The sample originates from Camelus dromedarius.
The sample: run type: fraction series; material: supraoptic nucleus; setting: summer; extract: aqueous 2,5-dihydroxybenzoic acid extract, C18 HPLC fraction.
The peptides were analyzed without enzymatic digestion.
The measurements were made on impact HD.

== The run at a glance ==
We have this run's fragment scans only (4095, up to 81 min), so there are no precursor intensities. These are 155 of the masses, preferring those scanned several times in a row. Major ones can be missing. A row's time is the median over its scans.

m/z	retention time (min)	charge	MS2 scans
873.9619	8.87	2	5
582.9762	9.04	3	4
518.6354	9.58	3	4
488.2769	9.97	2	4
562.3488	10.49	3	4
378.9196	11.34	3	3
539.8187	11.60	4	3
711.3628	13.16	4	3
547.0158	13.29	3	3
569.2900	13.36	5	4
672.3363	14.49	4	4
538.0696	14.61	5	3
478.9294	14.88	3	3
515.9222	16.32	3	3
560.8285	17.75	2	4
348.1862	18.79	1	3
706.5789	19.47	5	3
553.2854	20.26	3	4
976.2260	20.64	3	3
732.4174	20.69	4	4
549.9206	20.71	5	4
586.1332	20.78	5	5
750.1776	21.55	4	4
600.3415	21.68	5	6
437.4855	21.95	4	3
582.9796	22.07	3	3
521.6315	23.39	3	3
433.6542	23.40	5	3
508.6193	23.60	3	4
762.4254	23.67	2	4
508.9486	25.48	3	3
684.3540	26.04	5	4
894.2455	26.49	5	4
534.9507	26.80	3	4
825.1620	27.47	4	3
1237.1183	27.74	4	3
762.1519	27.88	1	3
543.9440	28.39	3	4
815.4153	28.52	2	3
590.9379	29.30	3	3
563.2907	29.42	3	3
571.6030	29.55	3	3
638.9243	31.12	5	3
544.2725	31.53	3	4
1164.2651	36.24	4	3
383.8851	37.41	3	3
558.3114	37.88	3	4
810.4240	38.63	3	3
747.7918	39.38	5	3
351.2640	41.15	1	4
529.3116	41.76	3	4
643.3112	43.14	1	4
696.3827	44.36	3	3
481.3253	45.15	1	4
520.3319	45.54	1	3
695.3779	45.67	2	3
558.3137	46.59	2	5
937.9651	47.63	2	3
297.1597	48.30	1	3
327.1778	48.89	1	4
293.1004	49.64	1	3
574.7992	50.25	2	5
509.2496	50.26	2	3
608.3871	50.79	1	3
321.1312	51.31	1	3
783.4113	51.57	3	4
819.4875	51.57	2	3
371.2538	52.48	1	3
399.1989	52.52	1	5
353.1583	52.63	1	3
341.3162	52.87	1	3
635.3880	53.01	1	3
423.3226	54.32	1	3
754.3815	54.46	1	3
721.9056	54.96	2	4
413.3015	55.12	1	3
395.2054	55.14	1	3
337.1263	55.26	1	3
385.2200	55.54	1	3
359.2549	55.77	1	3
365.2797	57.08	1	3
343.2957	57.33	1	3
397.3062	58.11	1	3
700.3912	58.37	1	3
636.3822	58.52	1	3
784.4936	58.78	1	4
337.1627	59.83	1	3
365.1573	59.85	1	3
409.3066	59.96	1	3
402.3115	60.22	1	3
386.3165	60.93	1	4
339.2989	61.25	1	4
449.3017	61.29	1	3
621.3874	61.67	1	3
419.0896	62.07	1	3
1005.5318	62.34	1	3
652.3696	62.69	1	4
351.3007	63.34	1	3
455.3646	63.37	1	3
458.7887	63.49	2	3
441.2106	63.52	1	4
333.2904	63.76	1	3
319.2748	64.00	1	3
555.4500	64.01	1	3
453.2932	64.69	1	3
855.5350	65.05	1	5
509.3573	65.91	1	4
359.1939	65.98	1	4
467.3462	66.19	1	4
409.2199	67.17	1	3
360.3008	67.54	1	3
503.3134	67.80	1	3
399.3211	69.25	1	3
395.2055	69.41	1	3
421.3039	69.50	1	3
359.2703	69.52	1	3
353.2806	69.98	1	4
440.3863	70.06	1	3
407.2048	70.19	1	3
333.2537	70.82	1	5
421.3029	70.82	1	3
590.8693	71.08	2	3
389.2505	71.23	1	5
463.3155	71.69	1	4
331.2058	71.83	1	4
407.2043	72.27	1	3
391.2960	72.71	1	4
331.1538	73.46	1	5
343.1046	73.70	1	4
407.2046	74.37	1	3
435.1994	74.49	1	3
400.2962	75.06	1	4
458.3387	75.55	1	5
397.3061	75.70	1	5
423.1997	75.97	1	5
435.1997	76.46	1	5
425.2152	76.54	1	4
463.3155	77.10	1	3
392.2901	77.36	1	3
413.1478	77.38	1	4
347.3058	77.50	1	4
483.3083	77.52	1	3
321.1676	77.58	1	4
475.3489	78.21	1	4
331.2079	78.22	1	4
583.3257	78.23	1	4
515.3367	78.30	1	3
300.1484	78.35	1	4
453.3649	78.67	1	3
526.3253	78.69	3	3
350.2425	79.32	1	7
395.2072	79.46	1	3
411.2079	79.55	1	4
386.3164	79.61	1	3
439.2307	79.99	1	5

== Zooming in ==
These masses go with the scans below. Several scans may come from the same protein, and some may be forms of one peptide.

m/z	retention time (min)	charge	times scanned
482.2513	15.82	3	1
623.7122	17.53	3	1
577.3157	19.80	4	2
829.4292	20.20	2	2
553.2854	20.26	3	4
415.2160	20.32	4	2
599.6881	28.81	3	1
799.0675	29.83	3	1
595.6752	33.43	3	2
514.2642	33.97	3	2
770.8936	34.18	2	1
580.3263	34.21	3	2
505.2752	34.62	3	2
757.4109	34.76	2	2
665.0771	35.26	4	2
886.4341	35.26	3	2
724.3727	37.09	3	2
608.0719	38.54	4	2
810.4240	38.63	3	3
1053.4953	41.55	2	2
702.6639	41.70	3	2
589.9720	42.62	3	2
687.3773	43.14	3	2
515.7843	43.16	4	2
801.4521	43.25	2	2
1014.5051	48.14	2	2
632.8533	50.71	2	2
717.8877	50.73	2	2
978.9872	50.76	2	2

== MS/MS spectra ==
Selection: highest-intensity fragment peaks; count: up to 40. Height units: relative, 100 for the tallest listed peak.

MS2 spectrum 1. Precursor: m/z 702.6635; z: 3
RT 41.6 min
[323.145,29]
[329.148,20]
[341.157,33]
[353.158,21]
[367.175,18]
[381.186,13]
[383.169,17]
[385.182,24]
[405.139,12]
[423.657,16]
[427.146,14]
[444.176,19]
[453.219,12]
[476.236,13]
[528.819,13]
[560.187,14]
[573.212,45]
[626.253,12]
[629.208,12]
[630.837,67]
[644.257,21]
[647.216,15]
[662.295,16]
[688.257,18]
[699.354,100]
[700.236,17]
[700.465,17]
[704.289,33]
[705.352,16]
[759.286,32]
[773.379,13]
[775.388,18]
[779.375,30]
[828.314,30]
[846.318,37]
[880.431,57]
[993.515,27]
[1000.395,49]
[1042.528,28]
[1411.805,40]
Best hit: AQEDEADSPGLLTRM(+15.99)QESL
Confidence in the match: very high, 99%
Source protein: Apolipoprotein C-II (APOC2, P0DOC1)
Peak identities:
- b3+, 329.148
- y6-H2O++, 381.186
- b4-NH3+, 427.146
- b4+, 444.176
- y4+, 476.236
- b5+, 573.212
- b6-H2O+, 626.253
- y11++, 630.837
- b6+, 644.257
- b7+, 759.286
- y6+, 779.375
- b8-H2O+, 828.314
- b8+, 846.318
- y7+, 880.431
- y8+, 993.515
- b10+, 1000.395

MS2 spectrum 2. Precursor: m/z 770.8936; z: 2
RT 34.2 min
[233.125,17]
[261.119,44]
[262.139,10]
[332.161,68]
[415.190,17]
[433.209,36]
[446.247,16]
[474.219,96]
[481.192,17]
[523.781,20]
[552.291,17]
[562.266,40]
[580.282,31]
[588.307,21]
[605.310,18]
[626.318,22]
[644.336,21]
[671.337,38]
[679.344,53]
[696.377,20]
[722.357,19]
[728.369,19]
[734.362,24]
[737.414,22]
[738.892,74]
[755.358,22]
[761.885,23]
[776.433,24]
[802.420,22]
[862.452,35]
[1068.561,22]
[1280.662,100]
Best hit: PYATFVKM(+15.99)LPDKD
Confidence in the match: very high, 99%
Source protein: Cofilin-1 (Cofilin-1, A0A5N4BXP5)
Peak identities:
- a2+, 233.125
- b2+, 261.119
- y2+, 262.139
- b3+, 332.161
- b4-H2O+, 415.190
- b4+, 433.209
- y4+, 474.219
- b5-H2O+, 562.266
- b5+, 580.282
- y10++, 605.310
- b6+, 679.344
- y12++, 722.357
- y6+, 734.362
- prec-CH4SO++, 738.892
- prec-H2O++, 761.885
- y7+, 862.452
- y11+, 1280.662

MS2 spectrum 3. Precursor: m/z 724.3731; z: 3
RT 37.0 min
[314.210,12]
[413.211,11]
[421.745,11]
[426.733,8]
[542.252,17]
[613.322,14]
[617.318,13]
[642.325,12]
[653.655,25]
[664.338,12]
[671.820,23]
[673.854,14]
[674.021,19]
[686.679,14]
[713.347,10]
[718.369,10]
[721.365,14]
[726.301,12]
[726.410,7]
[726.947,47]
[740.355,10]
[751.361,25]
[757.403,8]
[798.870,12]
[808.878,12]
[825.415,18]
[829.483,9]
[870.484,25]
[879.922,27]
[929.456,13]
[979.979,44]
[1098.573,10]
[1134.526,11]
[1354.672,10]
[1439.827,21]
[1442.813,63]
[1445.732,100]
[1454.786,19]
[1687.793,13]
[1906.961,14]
Best hit: LVTVAAHHPGDFTPSVHASLD
Confidence in the match: very high, 99%
Source protein: Hemoglobin subunit alpha (HBA, P63106) (or a close relative)
Peak identities:
- b3+, 314.210
- y8++, 413.211
- y5+, 542.252
- y19+++, 653.655
- y13++, 671.820
- b13++, 673.854
- y20+++, 686.679
- prec-H2O+++, 718.369
- y14++, 740.355
- y15++, 808.878
- y8+, 825.415
- b8+, 829.483
- y17++, 879.922
- y18++, 929.456
- y19++, 979.979
- b11+, 1098.573
- y16+, 1687.793
- b19-H2O+, 1906.961

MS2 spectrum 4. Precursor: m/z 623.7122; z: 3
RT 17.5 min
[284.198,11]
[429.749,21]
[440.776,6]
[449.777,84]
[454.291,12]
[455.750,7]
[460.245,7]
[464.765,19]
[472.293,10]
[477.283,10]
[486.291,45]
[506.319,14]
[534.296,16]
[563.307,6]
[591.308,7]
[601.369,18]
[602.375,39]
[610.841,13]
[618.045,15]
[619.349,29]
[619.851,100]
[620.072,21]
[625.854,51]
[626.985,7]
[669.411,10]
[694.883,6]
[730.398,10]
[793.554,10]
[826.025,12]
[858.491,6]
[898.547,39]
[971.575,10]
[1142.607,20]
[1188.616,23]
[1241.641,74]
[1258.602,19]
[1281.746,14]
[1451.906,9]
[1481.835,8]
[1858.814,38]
Best hit: AM(+15.99)AKIQAKIPGLKRKAE
Confidence in the match: high, 90%
Source protein: Reticulon (Cadr_000018180, A0A5N4D8B8)
Peak identities:
- b8++, 429.749
- y8-H2O++, 440.776
- y8++, 449.777
- b9-H2O++, 477.283
- b9++, 486.291
- y9++, 506.319
- prec-CH4SO+++, 602.375
- b7+, 730.398
- b15++, 826.025
- b8+, 858.491
- y8+, 898.547
- b9+, 971.575
- y13+, 1451.906

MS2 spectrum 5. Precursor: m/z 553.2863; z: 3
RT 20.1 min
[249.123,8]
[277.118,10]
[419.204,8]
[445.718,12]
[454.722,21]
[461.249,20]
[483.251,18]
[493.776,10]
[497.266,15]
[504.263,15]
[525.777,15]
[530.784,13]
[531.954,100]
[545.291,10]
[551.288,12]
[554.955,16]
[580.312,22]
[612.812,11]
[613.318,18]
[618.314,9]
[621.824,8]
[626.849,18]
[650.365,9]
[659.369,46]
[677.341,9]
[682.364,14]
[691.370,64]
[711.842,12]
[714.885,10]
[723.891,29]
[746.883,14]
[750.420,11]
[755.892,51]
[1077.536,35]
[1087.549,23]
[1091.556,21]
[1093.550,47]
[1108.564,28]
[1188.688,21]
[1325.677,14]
Best hit: FEEM(+15.99)RKAGIFQSAK
Confidence in the match: very high, 99%
Source protein: Annexin (Annexin A4, A0A5N4D6Z5)
Peak identities:
- a2+, 249.123
- b2+, 277.118
- b6++, 419.204
- b7-H2O++, 445.718
- b7++, 454.722
- y12+++, 461.249
- y13+++, 504.263
- prec-CH4SO+++, 531.954
- y5+, 580.312
- y11++, 626.849
- y12-CH4SO++, 659.369
- b11++, 677.341
- y12-H2O++, 682.364
- y12++, 691.370
- y13-CH4SO++, 723.891
- y13-H2O++, 746.883
- y7+, 750.420
- y13++, 755.892
- y11-CH4SO+, 1188.688

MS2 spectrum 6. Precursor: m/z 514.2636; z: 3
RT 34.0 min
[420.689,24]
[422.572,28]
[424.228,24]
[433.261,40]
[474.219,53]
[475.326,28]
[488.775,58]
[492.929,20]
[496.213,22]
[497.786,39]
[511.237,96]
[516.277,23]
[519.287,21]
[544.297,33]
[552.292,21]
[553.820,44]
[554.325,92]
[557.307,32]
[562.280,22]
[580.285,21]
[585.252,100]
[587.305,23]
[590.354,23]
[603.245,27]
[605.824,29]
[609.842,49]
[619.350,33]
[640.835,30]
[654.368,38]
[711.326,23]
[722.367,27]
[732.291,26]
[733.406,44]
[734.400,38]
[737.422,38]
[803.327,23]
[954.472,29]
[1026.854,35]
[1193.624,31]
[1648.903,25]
Same neutral mass as scan 2, at another charge and at about the same time. Shared peaks include scan 2's b5+, y4+ and y12++.
Best hit: PYATFVKM(+15.99)LPDKD
Confidence in the match: high, 90%
Source protein: Cofilin-1 (Cofilin-1, A0A5N4BXP5)
Peak identities:
- y4+, 474.219
- prec-CH4SO+++, 492.929
- a5+, 552.292
- b5-H2O+, 562.280
- b5+, 580.285
- y5+, 587.305
- y11++, 640.835
- y12++, 722.367
- b8+, 954.472

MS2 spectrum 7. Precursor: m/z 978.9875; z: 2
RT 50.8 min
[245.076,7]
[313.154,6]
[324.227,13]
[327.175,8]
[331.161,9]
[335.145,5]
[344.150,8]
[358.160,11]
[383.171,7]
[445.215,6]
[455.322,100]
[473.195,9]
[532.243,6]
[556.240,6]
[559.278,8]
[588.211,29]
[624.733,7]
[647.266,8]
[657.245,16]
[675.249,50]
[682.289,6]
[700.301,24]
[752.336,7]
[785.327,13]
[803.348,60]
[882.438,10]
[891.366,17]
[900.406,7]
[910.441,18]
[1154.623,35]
Best hit: DELDDSKPPPSSSM(+15.99)PLIL
Confidence in the match: high, 90%
Source protein: Dystroglycan 1 (Cadr_000020343, A0A5N4CYC1)
Peak identities:
- b2+, 245.076
- int(DSK-H2O), 313.154
- int(PLI), 324.227
- int(DSK), 331.161
- int(LDD), 344.150
- b3+, 358.160
- int(SM(+15.99)PL), 445.215
- y4+, 455.322
- b4+, 473.195
- b5+, 588.211
- b6-H2O+, 657.245
- b6+, 675.249
- b7-H2O+, 785.327
- b7+, 803.348
- b8+, 900.406
- y11+, 1154.623

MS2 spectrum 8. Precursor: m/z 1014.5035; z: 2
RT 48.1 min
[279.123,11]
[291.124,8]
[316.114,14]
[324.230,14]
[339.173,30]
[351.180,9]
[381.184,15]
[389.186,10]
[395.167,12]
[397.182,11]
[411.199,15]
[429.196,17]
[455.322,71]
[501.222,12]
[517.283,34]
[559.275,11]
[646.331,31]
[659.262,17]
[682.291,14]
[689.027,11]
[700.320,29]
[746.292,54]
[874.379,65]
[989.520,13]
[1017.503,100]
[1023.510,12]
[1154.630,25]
Relative to scan 7, this peptide measures about 71.03 Da heavier. Shared peaks include that scan's y4+ and y11+. Moved by the same mass: scan 7's b2+ to 316.114 (b3+ here), b3+ to 429.196 (b4+ here), b6+ to 746.292 (b7+ here), b7+ to 874.379 (b8+ here).
Best hit: ADELDDSKPPPSSSM(+15.99)PLIL
Confidence in the match: high, 90%
Source protein: Dystroglycan 1 (Cadr_000020343, A0A5N4CYC1)
Peak identities:
- b3+, 316.114
- int(PLI), 324.230
- b4-H2O+, 411.199
- b4+, 429.196
- y4+, 455.322
- b6+, 659.262
- b7+, 746.292
- b8+, 874.379
- y11+, 1154.630

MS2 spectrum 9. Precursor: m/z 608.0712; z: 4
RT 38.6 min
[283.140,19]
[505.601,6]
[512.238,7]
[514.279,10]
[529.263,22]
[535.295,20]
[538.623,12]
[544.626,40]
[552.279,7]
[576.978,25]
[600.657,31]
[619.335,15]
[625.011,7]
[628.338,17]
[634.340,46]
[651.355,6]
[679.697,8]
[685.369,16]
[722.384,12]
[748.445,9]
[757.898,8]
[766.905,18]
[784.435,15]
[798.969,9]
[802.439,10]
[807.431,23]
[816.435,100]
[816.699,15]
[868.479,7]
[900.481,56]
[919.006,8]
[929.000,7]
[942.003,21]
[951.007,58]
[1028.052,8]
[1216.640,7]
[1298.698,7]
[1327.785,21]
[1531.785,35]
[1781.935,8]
Best hit: (+42.01)-M(+15.99)DPKDRKKIQFSVPATPGQLD
Confidence in the match: moderate, 80%
Not ruled out: something else (very low, 20%)
Source protein: Protein phosphatase 1 regulatory subunit 1B (Cadr_000019170, A0A5N4D5W2), if the peptide is right
Peak identities:
- int(PGQ), 283.140
- y5-NH3+, 512.238
- y5+, 529.263
- b13+++, 544.626
- int(PATPGQ), 552.279
- b14+++, 576.978
- b15+++, 600.657
- b16+++, 634.340
- b12-H2O++, 757.898
- b12++, 766.905
- b13-H2O++, 807.431
- b13++, 816.435
- b15++, 900.481
- b16-H2O++, 942.003
- b16++, 951.007
- b18++, 1028.052
- b10+, 1298.698
- b15-H2O+, 1781.935

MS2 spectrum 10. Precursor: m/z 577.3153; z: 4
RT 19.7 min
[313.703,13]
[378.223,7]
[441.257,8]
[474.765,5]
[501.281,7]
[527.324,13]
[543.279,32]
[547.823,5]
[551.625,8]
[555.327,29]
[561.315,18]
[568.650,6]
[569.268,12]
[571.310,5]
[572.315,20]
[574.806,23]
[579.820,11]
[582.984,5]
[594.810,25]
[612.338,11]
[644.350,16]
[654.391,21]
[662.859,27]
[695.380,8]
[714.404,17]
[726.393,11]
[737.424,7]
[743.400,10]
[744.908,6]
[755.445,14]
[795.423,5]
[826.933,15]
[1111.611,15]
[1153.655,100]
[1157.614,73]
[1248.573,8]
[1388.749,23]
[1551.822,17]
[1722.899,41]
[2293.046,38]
Best hit: VIRDAVTYTEHAKRKTVTAM(+15.99)
Confidence in the match: high, 85%
Not ruled out: something else (very low, 15%)
Source protein: Histone H4 (Cadr_000022244, A0A5N4CT25)
Peak identities:
- b7++, 378.223
- b9-H2O++, 501.281
- y10-CH4SO++, 547.823
- y14+++, 551.625
- b5+, 555.327
- prec-CH4SO++++, 561.315
- y10-NH3++, 571.310
- b10++, 574.806
- y10++, 579.820
- y11++, 644.350
- b6+, 654.391
- b19+++, 714.404
- b7-H2O+, 737.424
- b7+, 755.445
- y14++, 826.933
- y12+, 1388.749
- y13+, 1551.822

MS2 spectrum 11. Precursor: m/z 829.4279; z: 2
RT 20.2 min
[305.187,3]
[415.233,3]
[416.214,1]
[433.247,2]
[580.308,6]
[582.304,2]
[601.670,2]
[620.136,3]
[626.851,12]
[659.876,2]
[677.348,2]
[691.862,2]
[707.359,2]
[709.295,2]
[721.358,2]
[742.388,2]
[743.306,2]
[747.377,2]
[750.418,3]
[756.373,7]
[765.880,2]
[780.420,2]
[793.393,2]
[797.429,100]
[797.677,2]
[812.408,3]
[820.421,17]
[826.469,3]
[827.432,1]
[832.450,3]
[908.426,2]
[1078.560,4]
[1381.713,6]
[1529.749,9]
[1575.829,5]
Same neutral mass as scan 5, in a different charge state and at about the same time. The peaks in common include that scan's b11++, y5+, y7+ and y11++.
Best hit: FEEM(+15.99)RKAGIFQSAK
Confidence in the match: very high, 99%
Source protein: Annexin (Annexin A4, A0A5N4D6Z5)
Peak identities:
- y3+, 305.187
- y4-H2O+, 415.233
- y4-NH3+, 416.214
- y4+, 433.247
- y5+, 580.308
- y11++, 626.851
- b11++, 677.348
- b5+, 709.295
- b13-H2O++, 747.377
- y7+, 750.418
- b13++, 756.373
- prec-CH4SO++, 797.429
- prec-H2O++, 820.421
- b7+, 908.426
- b9+, 1078.560
- y12+, 1381.713

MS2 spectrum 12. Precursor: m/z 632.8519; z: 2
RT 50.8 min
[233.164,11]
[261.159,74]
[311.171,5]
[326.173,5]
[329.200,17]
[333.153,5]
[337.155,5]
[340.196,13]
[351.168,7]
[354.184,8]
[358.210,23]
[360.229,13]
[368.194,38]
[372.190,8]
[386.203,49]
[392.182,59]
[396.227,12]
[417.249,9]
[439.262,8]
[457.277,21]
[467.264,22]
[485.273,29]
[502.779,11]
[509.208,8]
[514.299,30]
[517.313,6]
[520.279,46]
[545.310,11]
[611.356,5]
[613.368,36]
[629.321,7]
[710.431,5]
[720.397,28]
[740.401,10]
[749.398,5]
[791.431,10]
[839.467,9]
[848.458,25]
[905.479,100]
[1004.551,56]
Best hit: FLVGGASLKPEF
Confidence in the match: very high, 99%
Source protein: Triosephosphate isomerase (Cadr_000029358, A0A5N4C6L9)
Peak identities:
- a2+, 233.164
- b2+, 261.159
- b3+, 360.229
- y3+, 392.182
- y7++, 396.227
- b4+, 417.249
- y10++, 502.779
- a6+, 517.313
- y4+, 520.279
- b6+, 545.310
- y6+, 720.397
- y7+, 791.431
- y8+, 848.458
- y9+, 905.479
- y10+, 1004.551

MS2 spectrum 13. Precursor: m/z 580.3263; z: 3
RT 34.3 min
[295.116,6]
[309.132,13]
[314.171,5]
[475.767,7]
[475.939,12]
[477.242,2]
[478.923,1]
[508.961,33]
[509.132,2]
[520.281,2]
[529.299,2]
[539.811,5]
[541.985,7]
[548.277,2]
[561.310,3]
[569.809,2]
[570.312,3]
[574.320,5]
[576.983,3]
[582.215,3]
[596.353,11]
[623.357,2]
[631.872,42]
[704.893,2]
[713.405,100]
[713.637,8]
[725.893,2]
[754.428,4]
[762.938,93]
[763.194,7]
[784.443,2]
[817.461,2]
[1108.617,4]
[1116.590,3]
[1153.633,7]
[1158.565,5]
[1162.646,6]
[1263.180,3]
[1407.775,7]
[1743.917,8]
Best hit: DVVYALKRQGRTLYG
Confidence in the match: high, 90%
Source protein: Histone H4 (Cadr_000022244, A0A5N4CT25)
Peak identities:
- b3+, 314.171
- y8++, 475.767
- y12+++, 475.939
- y13+++, 508.961
- a5+, 520.281
- y9++, 539.811
- y14+++, 541.985
- b5+, 548.277
- prec-H2O+++, 574.320
- y10++, 596.353
- y11-NH3++, 623.357
- y11++, 631.872
- y12-NH3++, 704.893
- y12++, 713.405
- y13-NH3++, 754.428
- y13++, 762.938

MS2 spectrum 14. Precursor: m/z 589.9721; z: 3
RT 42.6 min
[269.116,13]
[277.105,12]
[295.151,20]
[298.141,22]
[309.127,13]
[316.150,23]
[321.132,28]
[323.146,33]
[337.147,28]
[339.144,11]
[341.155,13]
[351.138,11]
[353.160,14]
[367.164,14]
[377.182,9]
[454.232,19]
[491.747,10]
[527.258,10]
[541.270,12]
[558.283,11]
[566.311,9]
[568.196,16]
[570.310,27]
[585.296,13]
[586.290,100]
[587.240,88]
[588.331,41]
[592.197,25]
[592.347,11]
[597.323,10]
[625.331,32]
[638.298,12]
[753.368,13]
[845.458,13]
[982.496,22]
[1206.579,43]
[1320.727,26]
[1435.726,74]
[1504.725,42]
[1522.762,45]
Best hit: KTPEELFHPLGADSQV
Confidence in the match: high, 85%
Not ruled out: something else (very low, 15%)
Source protein: Solute carrier family 2, facilitated glucose transporter member 1 (Cadr_000013761, A0A5N4DD46)
Peak identities:
- y3-NH3+, 316.150
- int(PLGAD), 454.232
- b8++, 491.747
- y10-NH3++, 527.258
- int(PLGADS), 541.270
- b5+, 585.296
- b10-NH3++, 588.331
- b11++, 625.331
- b14-NH3++, 753.368
- b7+, 845.458
- b8+, 982.496
- b12+, 1320.727
- b13+, 1435.726
- b14-H2O+, 1504.725
- b14+, 1522.762

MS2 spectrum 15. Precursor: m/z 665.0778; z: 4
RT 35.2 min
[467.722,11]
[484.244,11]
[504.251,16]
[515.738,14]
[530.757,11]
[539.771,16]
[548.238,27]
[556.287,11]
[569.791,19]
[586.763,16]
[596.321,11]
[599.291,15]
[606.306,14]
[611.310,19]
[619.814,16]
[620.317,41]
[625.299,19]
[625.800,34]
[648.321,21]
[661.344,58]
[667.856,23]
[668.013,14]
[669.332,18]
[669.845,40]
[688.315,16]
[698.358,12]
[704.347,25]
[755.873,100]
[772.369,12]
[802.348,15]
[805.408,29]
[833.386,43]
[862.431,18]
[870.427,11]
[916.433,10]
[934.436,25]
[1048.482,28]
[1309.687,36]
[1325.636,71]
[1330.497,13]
Best hit: FIYSHYKQATVGDVNTERPGM(+15.99)LD
Confidence in the match: high, 95%
Source protein: Acyl-CoA-binding protein (Cadr_000006694, A0A5N4E7I5)
Peak identities:
- y8++, 467.722
- y5-CH4SO+, 484.244
- b13+++, 504.251
- y9-H2O++, 515.738
- y5+, 548.238
- b9++, 569.791
- b10-H2O++, 611.310
- b10++, 620.317
- b5+, 648.321
- b11-NH3++, 661.344
- b11++, 669.845
- b12++, 698.358
- y6+, 704.347
- b13++, 755.873
- b14++, 805.408
- y7+, 833.386
- b15++, 862.431
- y8-CH4SO+, 870.427
- y8-H2O+, 916.433
- y8+, 934.436
- y9+, 1048.482

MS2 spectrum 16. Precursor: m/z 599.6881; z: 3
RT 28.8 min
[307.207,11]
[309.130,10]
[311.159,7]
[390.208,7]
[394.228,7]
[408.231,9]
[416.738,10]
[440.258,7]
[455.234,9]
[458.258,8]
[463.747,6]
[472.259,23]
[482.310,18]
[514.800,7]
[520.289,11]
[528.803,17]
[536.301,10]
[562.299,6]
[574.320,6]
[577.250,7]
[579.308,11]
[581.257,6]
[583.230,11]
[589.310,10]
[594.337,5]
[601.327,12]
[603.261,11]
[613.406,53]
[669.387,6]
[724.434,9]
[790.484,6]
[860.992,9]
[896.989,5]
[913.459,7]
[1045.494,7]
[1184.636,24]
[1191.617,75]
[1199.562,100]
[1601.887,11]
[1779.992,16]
Best hit: AM(+15.99)KLQNLQLQPGKAKL
Confidence in the match: high, 90%
Source protein: Non-specific lipid-transfer protein (Cadr_000013925, A0A5N4DCD2)
Peak identities:
- y6++, 307.207
- b7++, 408.231
- b8-NH3++, 463.747
- b8++, 472.259
- int(PGKAK), 482.310
- b9-NH3++, 520.289
- b9++, 528.803
- y6+, 613.406
- y12++, 669.387
- y7-NH3+, 724.434
- b10+, 1184.636

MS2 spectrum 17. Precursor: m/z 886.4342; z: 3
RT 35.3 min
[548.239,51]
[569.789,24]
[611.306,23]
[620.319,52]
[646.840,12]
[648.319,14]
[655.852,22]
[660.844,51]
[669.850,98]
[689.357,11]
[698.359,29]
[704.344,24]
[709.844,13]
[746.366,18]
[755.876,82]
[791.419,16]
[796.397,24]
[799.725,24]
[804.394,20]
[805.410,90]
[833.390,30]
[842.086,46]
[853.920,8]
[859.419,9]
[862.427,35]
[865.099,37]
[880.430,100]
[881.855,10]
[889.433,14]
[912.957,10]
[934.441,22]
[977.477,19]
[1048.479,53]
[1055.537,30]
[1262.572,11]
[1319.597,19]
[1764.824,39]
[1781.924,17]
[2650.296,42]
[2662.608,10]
The same neutral mass as scan 15, at another charge and at about the same time. The peaks in common include that scan's b13++, b14++, b15++, y5+, y6+, y7+, y8+ and y9+.
Best hit: FIYSHYKQATVGDVNTERPGM(+15.99)LD
Confidence in the match: high, 95%
Source protein: Acyl-CoA-binding protein (Cadr_000006694, A0A5N4E7I5)
Peak identities:
- y5+, 548.239
- b9++, 569.789
- b10-H2O++, 611.306
- b10++, 620.319
- b5+, 648.319
- b11-H2O++, 660.844
- b11++, 669.850
- b12-H2O++, 689.357
- b12++, 698.359
- y6+, 704.344
- y13++, 709.844
- b13++, 755.876
- b14-H2O++, 796.397
- y21+++, 799.725
- b14++, 805.410
- y7+, 833.390
- b15-NH3++, 853.920
- b15++, 862.427
- prec-CH4SO+++, 865.099
- prec-H2O+++, 880.430
- b16++, 912.957
- y8+, 934.441
- b17++, 977.477
- y9+, 1048.479
- b18++, 1055.537
- y11+, 1262.572
- y12+, 1319.597

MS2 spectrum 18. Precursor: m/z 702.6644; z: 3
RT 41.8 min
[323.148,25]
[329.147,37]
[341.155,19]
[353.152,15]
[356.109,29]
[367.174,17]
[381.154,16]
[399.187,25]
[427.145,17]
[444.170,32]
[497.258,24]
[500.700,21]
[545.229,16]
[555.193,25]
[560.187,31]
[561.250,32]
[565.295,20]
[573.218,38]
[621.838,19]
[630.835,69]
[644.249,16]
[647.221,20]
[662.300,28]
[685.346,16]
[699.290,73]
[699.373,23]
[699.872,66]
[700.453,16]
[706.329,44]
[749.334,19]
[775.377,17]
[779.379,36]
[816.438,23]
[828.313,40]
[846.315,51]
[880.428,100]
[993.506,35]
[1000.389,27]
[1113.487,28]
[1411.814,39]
Same precursor as scan 1 and at about the same time. Shared peaks include that scan's b5+, b6+, b8+, b10+, y6+, y7+, y8+ and y11++.
Best hit: AQEDEADSPGLLTRM(+15.99)QESL
Confidence in the match: very high, 99%
Source protein: Apolipoprotein C-II (APOC2, P0DOC1)
Peak identities:
- b3+, 329.147
- b4-NH3+, 427.145
- b4+, 444.170
- y8++, 497.258
- a5+, 545.229
- int(RM(+15.99)QE), 561.250
- b5+, 573.218
- y11-H2O++, 621.838
- y11++, 630.835
- b6+, 644.249
- y6+, 779.379
- b8-H2O+, 828.313
- b8+, 846.315
- y7+, 880.428
- y8+, 993.506
- b10+, 1000.389
- b11+, 1113.487

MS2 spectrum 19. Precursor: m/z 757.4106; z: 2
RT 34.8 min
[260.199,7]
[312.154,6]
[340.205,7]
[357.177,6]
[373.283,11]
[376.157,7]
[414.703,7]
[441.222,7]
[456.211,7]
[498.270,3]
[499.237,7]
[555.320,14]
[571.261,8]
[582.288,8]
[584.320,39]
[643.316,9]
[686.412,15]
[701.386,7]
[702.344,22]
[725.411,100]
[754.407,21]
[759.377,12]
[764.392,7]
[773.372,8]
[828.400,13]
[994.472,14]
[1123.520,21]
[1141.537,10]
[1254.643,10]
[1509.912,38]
Best hit: AGLRGEPM(+15.99)PSELKL
Confidence in the match: high, 90%
Source protein: Glyoxylate reductase/hydroxypyruvate reductase (Cadr_000015886, A0A5N4EAT7)
Peak identities:
- y2+, 260.199
- y3+, 373.283
- b8++, 414.703
- int(PSELK), 555.320
- b11++, 571.261
- b6+, 584.320
- y6+, 686.412
- prec-CH4SO++, 725.411
- b8+, 828.400
- b10-H2O+, 994.472
- b11-H2O+, 1123.520
- b11+, 1141.537
- b12+, 1254.643

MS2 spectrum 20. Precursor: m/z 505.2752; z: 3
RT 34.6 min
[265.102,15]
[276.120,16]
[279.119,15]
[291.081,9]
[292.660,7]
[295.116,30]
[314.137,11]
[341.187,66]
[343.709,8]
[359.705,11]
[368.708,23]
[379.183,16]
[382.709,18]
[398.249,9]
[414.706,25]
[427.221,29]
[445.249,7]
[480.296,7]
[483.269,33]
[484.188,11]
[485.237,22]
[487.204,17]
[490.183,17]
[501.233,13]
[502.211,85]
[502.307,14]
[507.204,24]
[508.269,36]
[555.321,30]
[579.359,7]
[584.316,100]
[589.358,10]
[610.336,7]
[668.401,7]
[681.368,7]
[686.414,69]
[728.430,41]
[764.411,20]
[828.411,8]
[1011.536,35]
Same neutral mass as scan 19, in a different charge state and at about the same time. Recurring here: that scan's b6+, b8+, b8++ and y6+.
Best hit: AGLRGEPM(+15.99)PSELKL
Confidence in the match: high, 90%
Source protein: Glyoxylate reductase/hydroxypyruvate reductase (Cadr_000015886, A0A5N4EAT7)
Peak identities:
- b6++, 292.660
- int(PSE), 314.137
- b7++, 341.187
- y6++, 343.709
- b4+, 398.249
- b8++, 414.706
- int(PSEL), 427.221
- int(PSELK), 555.321
- b6+, 584.316
- y5+, 589.358
- y6-H2O+, 668.401
- b7+, 681.368
- y6+, 686.414
- b8-CH4SO+, 764.411
- b8+, 828.411

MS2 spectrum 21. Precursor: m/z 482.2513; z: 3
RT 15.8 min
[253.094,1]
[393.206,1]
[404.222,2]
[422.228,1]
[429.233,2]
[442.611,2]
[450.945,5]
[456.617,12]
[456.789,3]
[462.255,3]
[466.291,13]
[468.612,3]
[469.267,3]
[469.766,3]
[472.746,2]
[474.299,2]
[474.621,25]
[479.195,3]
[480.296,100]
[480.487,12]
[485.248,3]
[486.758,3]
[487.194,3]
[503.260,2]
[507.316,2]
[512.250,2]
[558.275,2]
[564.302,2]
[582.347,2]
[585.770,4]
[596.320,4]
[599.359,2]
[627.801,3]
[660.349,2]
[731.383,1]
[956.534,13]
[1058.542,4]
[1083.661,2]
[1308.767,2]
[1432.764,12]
Best hit: HDSFVKATHFQK
Confidence in the match: high, 90%
Source protein: Protein S100 (Cadr_000024812, A0A5N4CPZ2)
Peak identities:
- b2+, 253.094
- b7++, 393.206
- y3+, 422.228
- b4+, 487.194
- b9-H2O++, 503.260
- b9++, 512.250
- b10++, 585.770
- y5+, 660.349
- y6+, 731.383

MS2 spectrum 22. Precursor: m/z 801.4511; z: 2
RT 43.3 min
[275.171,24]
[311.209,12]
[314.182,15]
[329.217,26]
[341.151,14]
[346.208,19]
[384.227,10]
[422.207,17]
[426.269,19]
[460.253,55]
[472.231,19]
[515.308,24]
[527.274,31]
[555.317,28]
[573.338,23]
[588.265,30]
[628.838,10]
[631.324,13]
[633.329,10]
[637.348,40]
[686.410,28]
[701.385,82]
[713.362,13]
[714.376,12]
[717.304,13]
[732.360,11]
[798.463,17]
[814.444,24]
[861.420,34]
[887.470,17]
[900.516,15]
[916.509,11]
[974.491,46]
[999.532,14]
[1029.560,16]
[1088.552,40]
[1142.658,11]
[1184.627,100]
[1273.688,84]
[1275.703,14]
Best hit: SLKPEFVDIINAKQ
Confidence in the match: very high, 99%
Source protein: Triosephosphate isomerase (Cadr_000029358, A0A5N4C6L9)
Peak identities:
- y2+, 275.171
- b3-H2O+, 311.209
- int(NAK), 314.182
- b3+, 329.217
- y3+, 346.208
- b4+, 426.269
- y4+, 460.253
- y9-H2O++, 515.308
- b5+, 555.317
- y5+, 573.338
- int(PEFVD), 588.265
- b11++, 628.838
- y11++, 637.348
- y6+, 686.410
- y12++, 701.385
- y8+, 900.516
- b9+, 1029.560
- b10+, 1142.658
- y11+, 1273.688

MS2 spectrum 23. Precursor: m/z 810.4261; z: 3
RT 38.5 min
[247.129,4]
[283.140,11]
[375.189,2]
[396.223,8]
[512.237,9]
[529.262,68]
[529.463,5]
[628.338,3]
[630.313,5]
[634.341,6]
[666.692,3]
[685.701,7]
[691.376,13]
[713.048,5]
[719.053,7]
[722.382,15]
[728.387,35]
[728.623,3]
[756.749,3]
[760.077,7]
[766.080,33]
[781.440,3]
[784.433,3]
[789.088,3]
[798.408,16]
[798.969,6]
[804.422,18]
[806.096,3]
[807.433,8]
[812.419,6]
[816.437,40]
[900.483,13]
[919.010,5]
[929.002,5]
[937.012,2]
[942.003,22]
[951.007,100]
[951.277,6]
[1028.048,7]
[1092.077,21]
Best hit: (+42.01)-M(+15.99)DPKDRKKIQFSVPATPGQLD
Confidence in the match: moderate, 80%
Not ruled out: something else (very low, 20%)
Source protein: Protein phosphatase 1 regulatory subunit 1B (Cadr_000019170, A0A5N4D5W2), if the peptide is right
Peak identities:
- y2+, 247.129
- int(PGQ), 283.140
- y3+, 375.189
- int(PGQL), 396.223
- y5+, 529.262
- y6+, 630.313
- prec-CH4SO+++, 789.088
- y8+, 798.408
- prec-H2O+++, 804.422
- b13-H2O++, 807.433
- b13++, 816.437
- b15++, 900.483
- b16-H2O++, 942.003
- b16++, 951.007
- b18++, 1028.048
- b19++, 1092.077

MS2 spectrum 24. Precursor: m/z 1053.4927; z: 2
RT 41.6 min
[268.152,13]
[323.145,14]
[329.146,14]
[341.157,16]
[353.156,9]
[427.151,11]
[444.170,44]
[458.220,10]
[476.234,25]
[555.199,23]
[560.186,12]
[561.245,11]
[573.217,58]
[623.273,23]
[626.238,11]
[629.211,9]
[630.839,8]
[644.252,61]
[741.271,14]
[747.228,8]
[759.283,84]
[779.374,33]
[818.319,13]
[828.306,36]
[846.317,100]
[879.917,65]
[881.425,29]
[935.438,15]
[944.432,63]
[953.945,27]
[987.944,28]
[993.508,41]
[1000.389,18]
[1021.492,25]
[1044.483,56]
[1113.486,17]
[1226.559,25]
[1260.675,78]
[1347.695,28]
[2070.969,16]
The same neutral mass as scan 18, in a different charge state and at about the same time. The peaks in common include that scan's b5+, b6+, b8+, b10+, b11+, y6+, y8+ and y11++.
Best hit: AQEDEADSPGLLTRM(+15.99)QESL
Confidence in the match: very high, 99%
Source protein: Apolipoprotein C-II (APOC2, P0DOC1)
Peak identities:
- b3+, 329.146
- b4-NH3+, 427.151
- b4+, 444.170
- y4-H2O+, 458.220
- y4+, 476.234
- b5-H2O+, 555.199
- int(RM(+15.99)QE), 561.245
- b5+, 573.217
- y5+, 623.273
- b6-H2O+, 626.238
- y11++, 630.839
- b6+, 644.252
- b7-H2O+, 741.271
- b7+, 759.283
- y6+, 779.374
- a8+, 818.319
- b8-H2O+, 828.306
- b8+, 846.317
- b16++, 879.917
- b17++, 944.432
- y17++, 953.945
- b18++, 987.944
- y8+, 993.508
- b10+, 1000.389
- prec-CH4SO++, 1021.492
- prec-H2O++, 1044.483
- b11+, 1113.486
- b12+, 1226.559
- y11+, 1260.675
- y12+, 1347.695

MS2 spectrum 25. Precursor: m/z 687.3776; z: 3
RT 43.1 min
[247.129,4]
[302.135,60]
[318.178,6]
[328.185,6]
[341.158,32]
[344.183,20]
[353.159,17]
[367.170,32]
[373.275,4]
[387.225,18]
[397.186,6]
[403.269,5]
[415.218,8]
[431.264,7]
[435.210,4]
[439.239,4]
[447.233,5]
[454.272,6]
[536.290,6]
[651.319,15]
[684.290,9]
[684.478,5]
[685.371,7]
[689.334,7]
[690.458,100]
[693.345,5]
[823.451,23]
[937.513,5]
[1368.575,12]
Best hit: SVDIPLDKTVVNKDVFRD
Confidence in the match: high, 90%
Source protein: 60S ribosomal protein L27 (Cadr_000019555, A0A5N4D197)
Peak identities:
- b3+, 302.135
- int(VDI), 328.185
- a4+, 387.225
- b4+, 415.218
- y7++, 447.233
- int(PLDK), 454.272
- y4+, 536.290
- y5+, 651.319
- y14++, 823.451
- y16++, 937.513

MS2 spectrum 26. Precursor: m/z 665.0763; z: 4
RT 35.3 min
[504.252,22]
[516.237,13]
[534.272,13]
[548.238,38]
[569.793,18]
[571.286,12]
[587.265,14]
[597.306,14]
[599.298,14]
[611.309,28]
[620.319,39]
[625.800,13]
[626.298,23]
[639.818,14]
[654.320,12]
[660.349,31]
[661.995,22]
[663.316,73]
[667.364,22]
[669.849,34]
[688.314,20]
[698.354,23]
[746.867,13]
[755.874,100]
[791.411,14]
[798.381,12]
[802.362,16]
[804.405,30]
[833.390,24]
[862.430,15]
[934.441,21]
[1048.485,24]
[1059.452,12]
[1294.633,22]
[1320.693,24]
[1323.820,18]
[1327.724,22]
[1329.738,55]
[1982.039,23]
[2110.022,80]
The same neutral mass as scan 17, at another charge and at about the same time. Recurring here: that scan's b11++, b12++, b13++, b15++, y5+, y7+, y8+ and y9+.
Best hit: FIYSHYKQATVGDVNTERPGM(+15.99)LD
Confidence in the match: high, 95%
Source protein: Acyl-CoA-binding protein (Cadr_000006694, A0A5N4E7I5)
Peak identities:
- b13+++, 504.252
- y9-NH3++, 516.237
- b8++, 534.272
- y5+, 548.238
- b9++, 569.793
- b10-H2O++, 611.309
- b10++, 620.319
- b11++, 669.849
- b12++, 698.354
- b13-H2O++, 746.867
- b13++, 755.874
- b21+++, 804.405
- y7+, 833.390
- b15++, 862.430
- y8+, 934.441
- y9+, 1048.485
- b11-H2O+, 1320.693
- b18+, 2110.022

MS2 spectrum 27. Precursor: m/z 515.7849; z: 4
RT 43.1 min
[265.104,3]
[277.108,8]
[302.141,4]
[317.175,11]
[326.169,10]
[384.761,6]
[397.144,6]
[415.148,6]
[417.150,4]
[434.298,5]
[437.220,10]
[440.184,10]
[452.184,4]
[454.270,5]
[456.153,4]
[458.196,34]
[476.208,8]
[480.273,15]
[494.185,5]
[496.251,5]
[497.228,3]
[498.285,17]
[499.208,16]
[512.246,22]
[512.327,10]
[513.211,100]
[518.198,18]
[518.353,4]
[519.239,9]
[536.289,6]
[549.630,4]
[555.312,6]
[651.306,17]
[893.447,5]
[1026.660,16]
The same neutral mass as scan 25, in a different charge state and at about the same time. Recurring here: that scan's b3+, y4+ and y5+.
Best hit: SVDIPLDKTVVNKDVFRD
Confidence in the match: high, 90%
Source protein: 60S ribosomal protein L27 (Cadr_000019555, A0A5N4D197)
Peak identities:
- b3+, 302.141
- y5++, 326.169
- y3+, 437.220
- y4-NH3+, 519.239
- y4+, 536.289
- y5+, 651.306
- y7+, 893.447

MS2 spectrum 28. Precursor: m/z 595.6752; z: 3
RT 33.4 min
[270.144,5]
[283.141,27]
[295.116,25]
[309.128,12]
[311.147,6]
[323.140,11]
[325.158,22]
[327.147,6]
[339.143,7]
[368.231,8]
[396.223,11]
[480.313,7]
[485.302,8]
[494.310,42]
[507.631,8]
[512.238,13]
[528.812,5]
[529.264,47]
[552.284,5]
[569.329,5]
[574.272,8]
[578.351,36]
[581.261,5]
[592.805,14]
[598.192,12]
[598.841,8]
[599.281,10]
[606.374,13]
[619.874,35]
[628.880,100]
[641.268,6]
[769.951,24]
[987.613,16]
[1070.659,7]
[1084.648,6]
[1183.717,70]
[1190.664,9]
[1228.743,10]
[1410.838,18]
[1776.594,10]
Best hit: RKKIQFSVPATPGQLD
Confidence in the match: high, 90%
Source protein: Protein phosphatase 1 regulatory subunit 1B (Cadr_000019170, A0A5N4D5W2)
Peak identities:
- int(PAT), 270.144
- int(PGQ), 283.141
- int(PGQL), 396.223
- b8-H2O++, 485.302
- b8++, 494.310
- y5-NH3+, 512.238
- y5+, 529.264
- int(PATPGQ), 552.284
- b10++, 578.351
- b11-H2O++, 619.874
- b11++, 628.880
- b14++, 769.951
- b8+, 987.613
- b9+, 1084.648
- b13+, 1410.838

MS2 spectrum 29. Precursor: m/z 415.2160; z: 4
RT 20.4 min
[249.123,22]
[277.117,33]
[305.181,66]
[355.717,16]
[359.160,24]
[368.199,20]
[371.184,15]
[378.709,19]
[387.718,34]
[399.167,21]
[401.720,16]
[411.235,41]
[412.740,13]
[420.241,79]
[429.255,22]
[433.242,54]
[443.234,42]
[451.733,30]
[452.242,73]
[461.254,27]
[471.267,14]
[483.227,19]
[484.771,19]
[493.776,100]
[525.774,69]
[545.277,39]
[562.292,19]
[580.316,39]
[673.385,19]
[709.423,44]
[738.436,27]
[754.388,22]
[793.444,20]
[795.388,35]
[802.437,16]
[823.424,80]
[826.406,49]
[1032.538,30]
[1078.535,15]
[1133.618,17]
The same neutral mass as scan 5, at another charge and at about the same time. Recurring here: scan 5's b2+, y5+ and y12+++.
Best hit: FEEM(+15.99)RKAGIFQSAK
Confidence in the match: high, 90%
Source protein: Annexin (Annexin A4, A0A5N4D6Z5)
Peak identities:
- a2+, 249.123
- b2+, 277.117
- y3+, 305.181
- y8++, 411.235
- y4+, 433.242
- y12+++, 461.254
- b8++, 483.227
- y5-H2O+, 562.292
- y5+, 580.316
- b9+, 1078.535

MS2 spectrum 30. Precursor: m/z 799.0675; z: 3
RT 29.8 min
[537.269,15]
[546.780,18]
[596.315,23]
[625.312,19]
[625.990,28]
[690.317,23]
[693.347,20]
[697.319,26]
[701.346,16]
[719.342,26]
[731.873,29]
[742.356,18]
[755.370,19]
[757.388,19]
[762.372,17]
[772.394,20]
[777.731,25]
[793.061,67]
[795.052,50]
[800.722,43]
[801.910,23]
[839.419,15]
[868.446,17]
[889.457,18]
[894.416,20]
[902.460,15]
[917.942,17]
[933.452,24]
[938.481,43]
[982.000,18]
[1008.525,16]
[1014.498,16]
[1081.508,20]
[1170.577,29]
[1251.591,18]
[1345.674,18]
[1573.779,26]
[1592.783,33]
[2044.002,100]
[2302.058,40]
Best hit: IYSHYKQATVGDVNTERPGM(+15.99)L
Confidence in the match: high, 85%
Not ruled out: something else (very low, 15%)
Source protein: Acyl-CoA-binding protein (Cadr_000006694, A0A5N4E7I5)
Peak identities:
- b9++, 546.780
- b10++, 596.315
- b13++, 731.873
- prec-CH4SO+++, 777.731
- prec-H2O+++, 793.061
- b15++, 839.419
- b7-H2O+, 902.460
- y8+, 933.452
- b17++, 982.000

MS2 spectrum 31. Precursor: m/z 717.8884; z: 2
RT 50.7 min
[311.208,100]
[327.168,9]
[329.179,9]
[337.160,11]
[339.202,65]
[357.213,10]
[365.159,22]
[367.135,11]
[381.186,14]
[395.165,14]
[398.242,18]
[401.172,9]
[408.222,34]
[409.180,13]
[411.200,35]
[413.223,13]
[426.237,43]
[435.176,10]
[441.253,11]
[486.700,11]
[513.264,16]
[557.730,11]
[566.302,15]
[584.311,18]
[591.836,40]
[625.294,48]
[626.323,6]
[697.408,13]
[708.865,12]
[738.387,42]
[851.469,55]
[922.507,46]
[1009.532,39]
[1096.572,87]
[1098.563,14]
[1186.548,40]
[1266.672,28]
Best hit: PAGLSSALLRTDSF
Confidence in the match: very high, 99%
Source protein: Succinate-semialdehyde dehydrogenase (Cadr_000022331, A0A5N4CRV5)
Peak identities:
- a4+, 311.208
- int(AGLS), 329.179
- b4+, 339.202
- a5+, 398.242
- b5-H2O+, 408.222
- b5+, 426.237
- b6+, 513.264
- b7-H2O+, 566.302
- b7+, 584.311
- b12++, 591.836
- y5+, 625.294
- b13-H2O++, 626.323
- b8+, 697.408
- prec-H2O++, 708.865
- y6+, 738.387
- y7+, 851.469
- y8+, 922.507
- y9+, 1009.532
- y10+, 1096.572
- y12+, 1266.672

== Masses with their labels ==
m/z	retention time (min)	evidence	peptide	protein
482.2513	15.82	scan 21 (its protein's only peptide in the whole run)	HDSFVKATHFQK	Protein S100 (A0A5N4CPZ2) (rests on one peptide)
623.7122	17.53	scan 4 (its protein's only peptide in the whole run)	AM(+15.99)AKIQAKIPGLKRKAE	Reticulon (A0A5N4D8B8) (rests on one peptide)
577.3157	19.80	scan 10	VIRDAVTYTEHAKRKTVTAM(+15.99)	Histone H4 (A0A5N4CT25)
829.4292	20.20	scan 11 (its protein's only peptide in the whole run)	FEEM(+15.99)RKAGIFQSAK	Annexin A4 (rests on one peptide)
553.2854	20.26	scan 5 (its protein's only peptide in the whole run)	FEEM(+15.99)RKAGIFQSAK	Annexin A4 (rests on one peptide)
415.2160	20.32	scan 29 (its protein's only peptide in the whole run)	FEEM(+15.99)RKAGIFQSAK	Annexin A4 (rests on one peptide)
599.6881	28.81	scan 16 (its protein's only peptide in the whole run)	AM(+15.99)KLQNLQLQPGKAKL	Non-specific lipid-transfer protein (A0A5N4DCD2) (rests on one peptide)
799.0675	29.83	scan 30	IYSHYKQATVGDVNTERPGM(+15.99)L	Acyl-CoA-binding protein (A0A5N4E7I5)
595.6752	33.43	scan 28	RKKIQFSVPATPGQLD	Protein phosphatase 1 regulatory subunit 1B (A0A5N4D5W2)
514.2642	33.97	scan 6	PYATFVKM(+15.99)LPDKD	Cofilin-1
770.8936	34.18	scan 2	PYATFVKM(+15.99)LPDKD	Cofilin-1
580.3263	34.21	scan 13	DVVYALKRQGRTLYG	Histone H4 (A0A5N4CT25)
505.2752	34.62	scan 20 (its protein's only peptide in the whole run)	AGLRGEPM(+15.99)PSELKL	Glyoxylate reductase/hydroxypyruvate reductase (A0A5N4EAT7) (rests on one peptide)
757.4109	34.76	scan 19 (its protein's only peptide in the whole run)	AGLRGEPM(+15.99)PSELKL	Glyoxylate reductase/hydroxypyruvate reductase (A0A5N4EAT7) (rests on one peptide)
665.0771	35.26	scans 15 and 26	FIYSHYKQATVGDVNTERPGM(+15.99)LD	Acyl-CoA-binding protein (A0A5N4E7I5)
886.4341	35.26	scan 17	FIYSHYKQATVGDVNTERPGM(+15.99)LD	Acyl-CoA-binding protein (A0A5N4E7I5)
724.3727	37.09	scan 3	LVTVAAHHPGDFTPSVHASLD	HBA (or a close relative)
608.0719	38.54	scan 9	(+42.01)-M(+15.99)DPKDRKKIQFSVPATPGQLD (uncertain)	Protein phosphatase 1 regulatory subunit 1B (A0A5N4D5W2), if the peptide is right
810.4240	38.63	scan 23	(+42.01)-M(+15.99)DPKDRKKIQFSVPATPGQLD (uncertain)	Protein phosphatase 1 regulatory subunit 1B (A0A5N4D5W2), if the peptide is right
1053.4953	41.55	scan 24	AQEDEADSPGLLTRM(+15.99)QESL	APOC2
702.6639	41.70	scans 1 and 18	AQEDEADSPGLLTRM(+15.99)QESL	APOC2
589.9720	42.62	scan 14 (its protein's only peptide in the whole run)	KTPEELFHPLGADSQV	Solute carrier family 2, facilitated glucose transporter member 1 (A0A5N4DD46) (rests on one peptide)
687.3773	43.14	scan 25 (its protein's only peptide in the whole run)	SVDIPLDKTVVNKDVFRD	60S ribosomal protein L27 (A0A5N4D197) (rests on one peptide)
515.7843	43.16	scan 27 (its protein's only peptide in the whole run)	SVDIPLDKTVVNKDVFRD	60S ribosomal protein L27 (A0A5N4D197) (rests on one peptide)
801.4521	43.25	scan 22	SLKPEFVDIINAKQ	Triosephosphate isomerase (A0A5N4C6L9)
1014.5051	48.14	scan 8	ADELDDSKPPPSSSM(+15.99)PLIL	Dystroglycan 1 (A0A5N4CYC1)
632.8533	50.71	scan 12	FLVGGASLKPEF	Triosephosphate isomerase (A0A5N4C6L9)
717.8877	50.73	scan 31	PAGLSSALLRTDSF	Succinate-semialdehyde dehydrogenase (A0A5N4CRV5)
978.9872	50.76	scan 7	DELDDSKPPPSSSM(+15.99)PLIL	Dystroglycan 1 (A0A5N4CYC1)

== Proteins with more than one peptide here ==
- Scans 7 and 8: 2 peptides of Dystroglycan 1 (Cadr_000020343, A0A5N4CYC1). These scans cover residues 634-652 of its 728 residues.
- Scans 10 and 13: 2 peptides of Histone H4 (Cadr_000022244, A0A5N4CT25). These scans cover residues 286-320 of its 323 residues.
- Scans 12 and 22: 2 peptides of Triosephosphate isomerase (Cadr_000029358, A0A5N4C6L9). These scans cover residues 267-286 of its 286 residues.
- Scans 15, 17, 26 and 30: 2 peptides of Acyl-CoA-binding protein (Cadr_000006694, A0A5N4E7I5). These scans cover residues 27-49 of its 87 residues.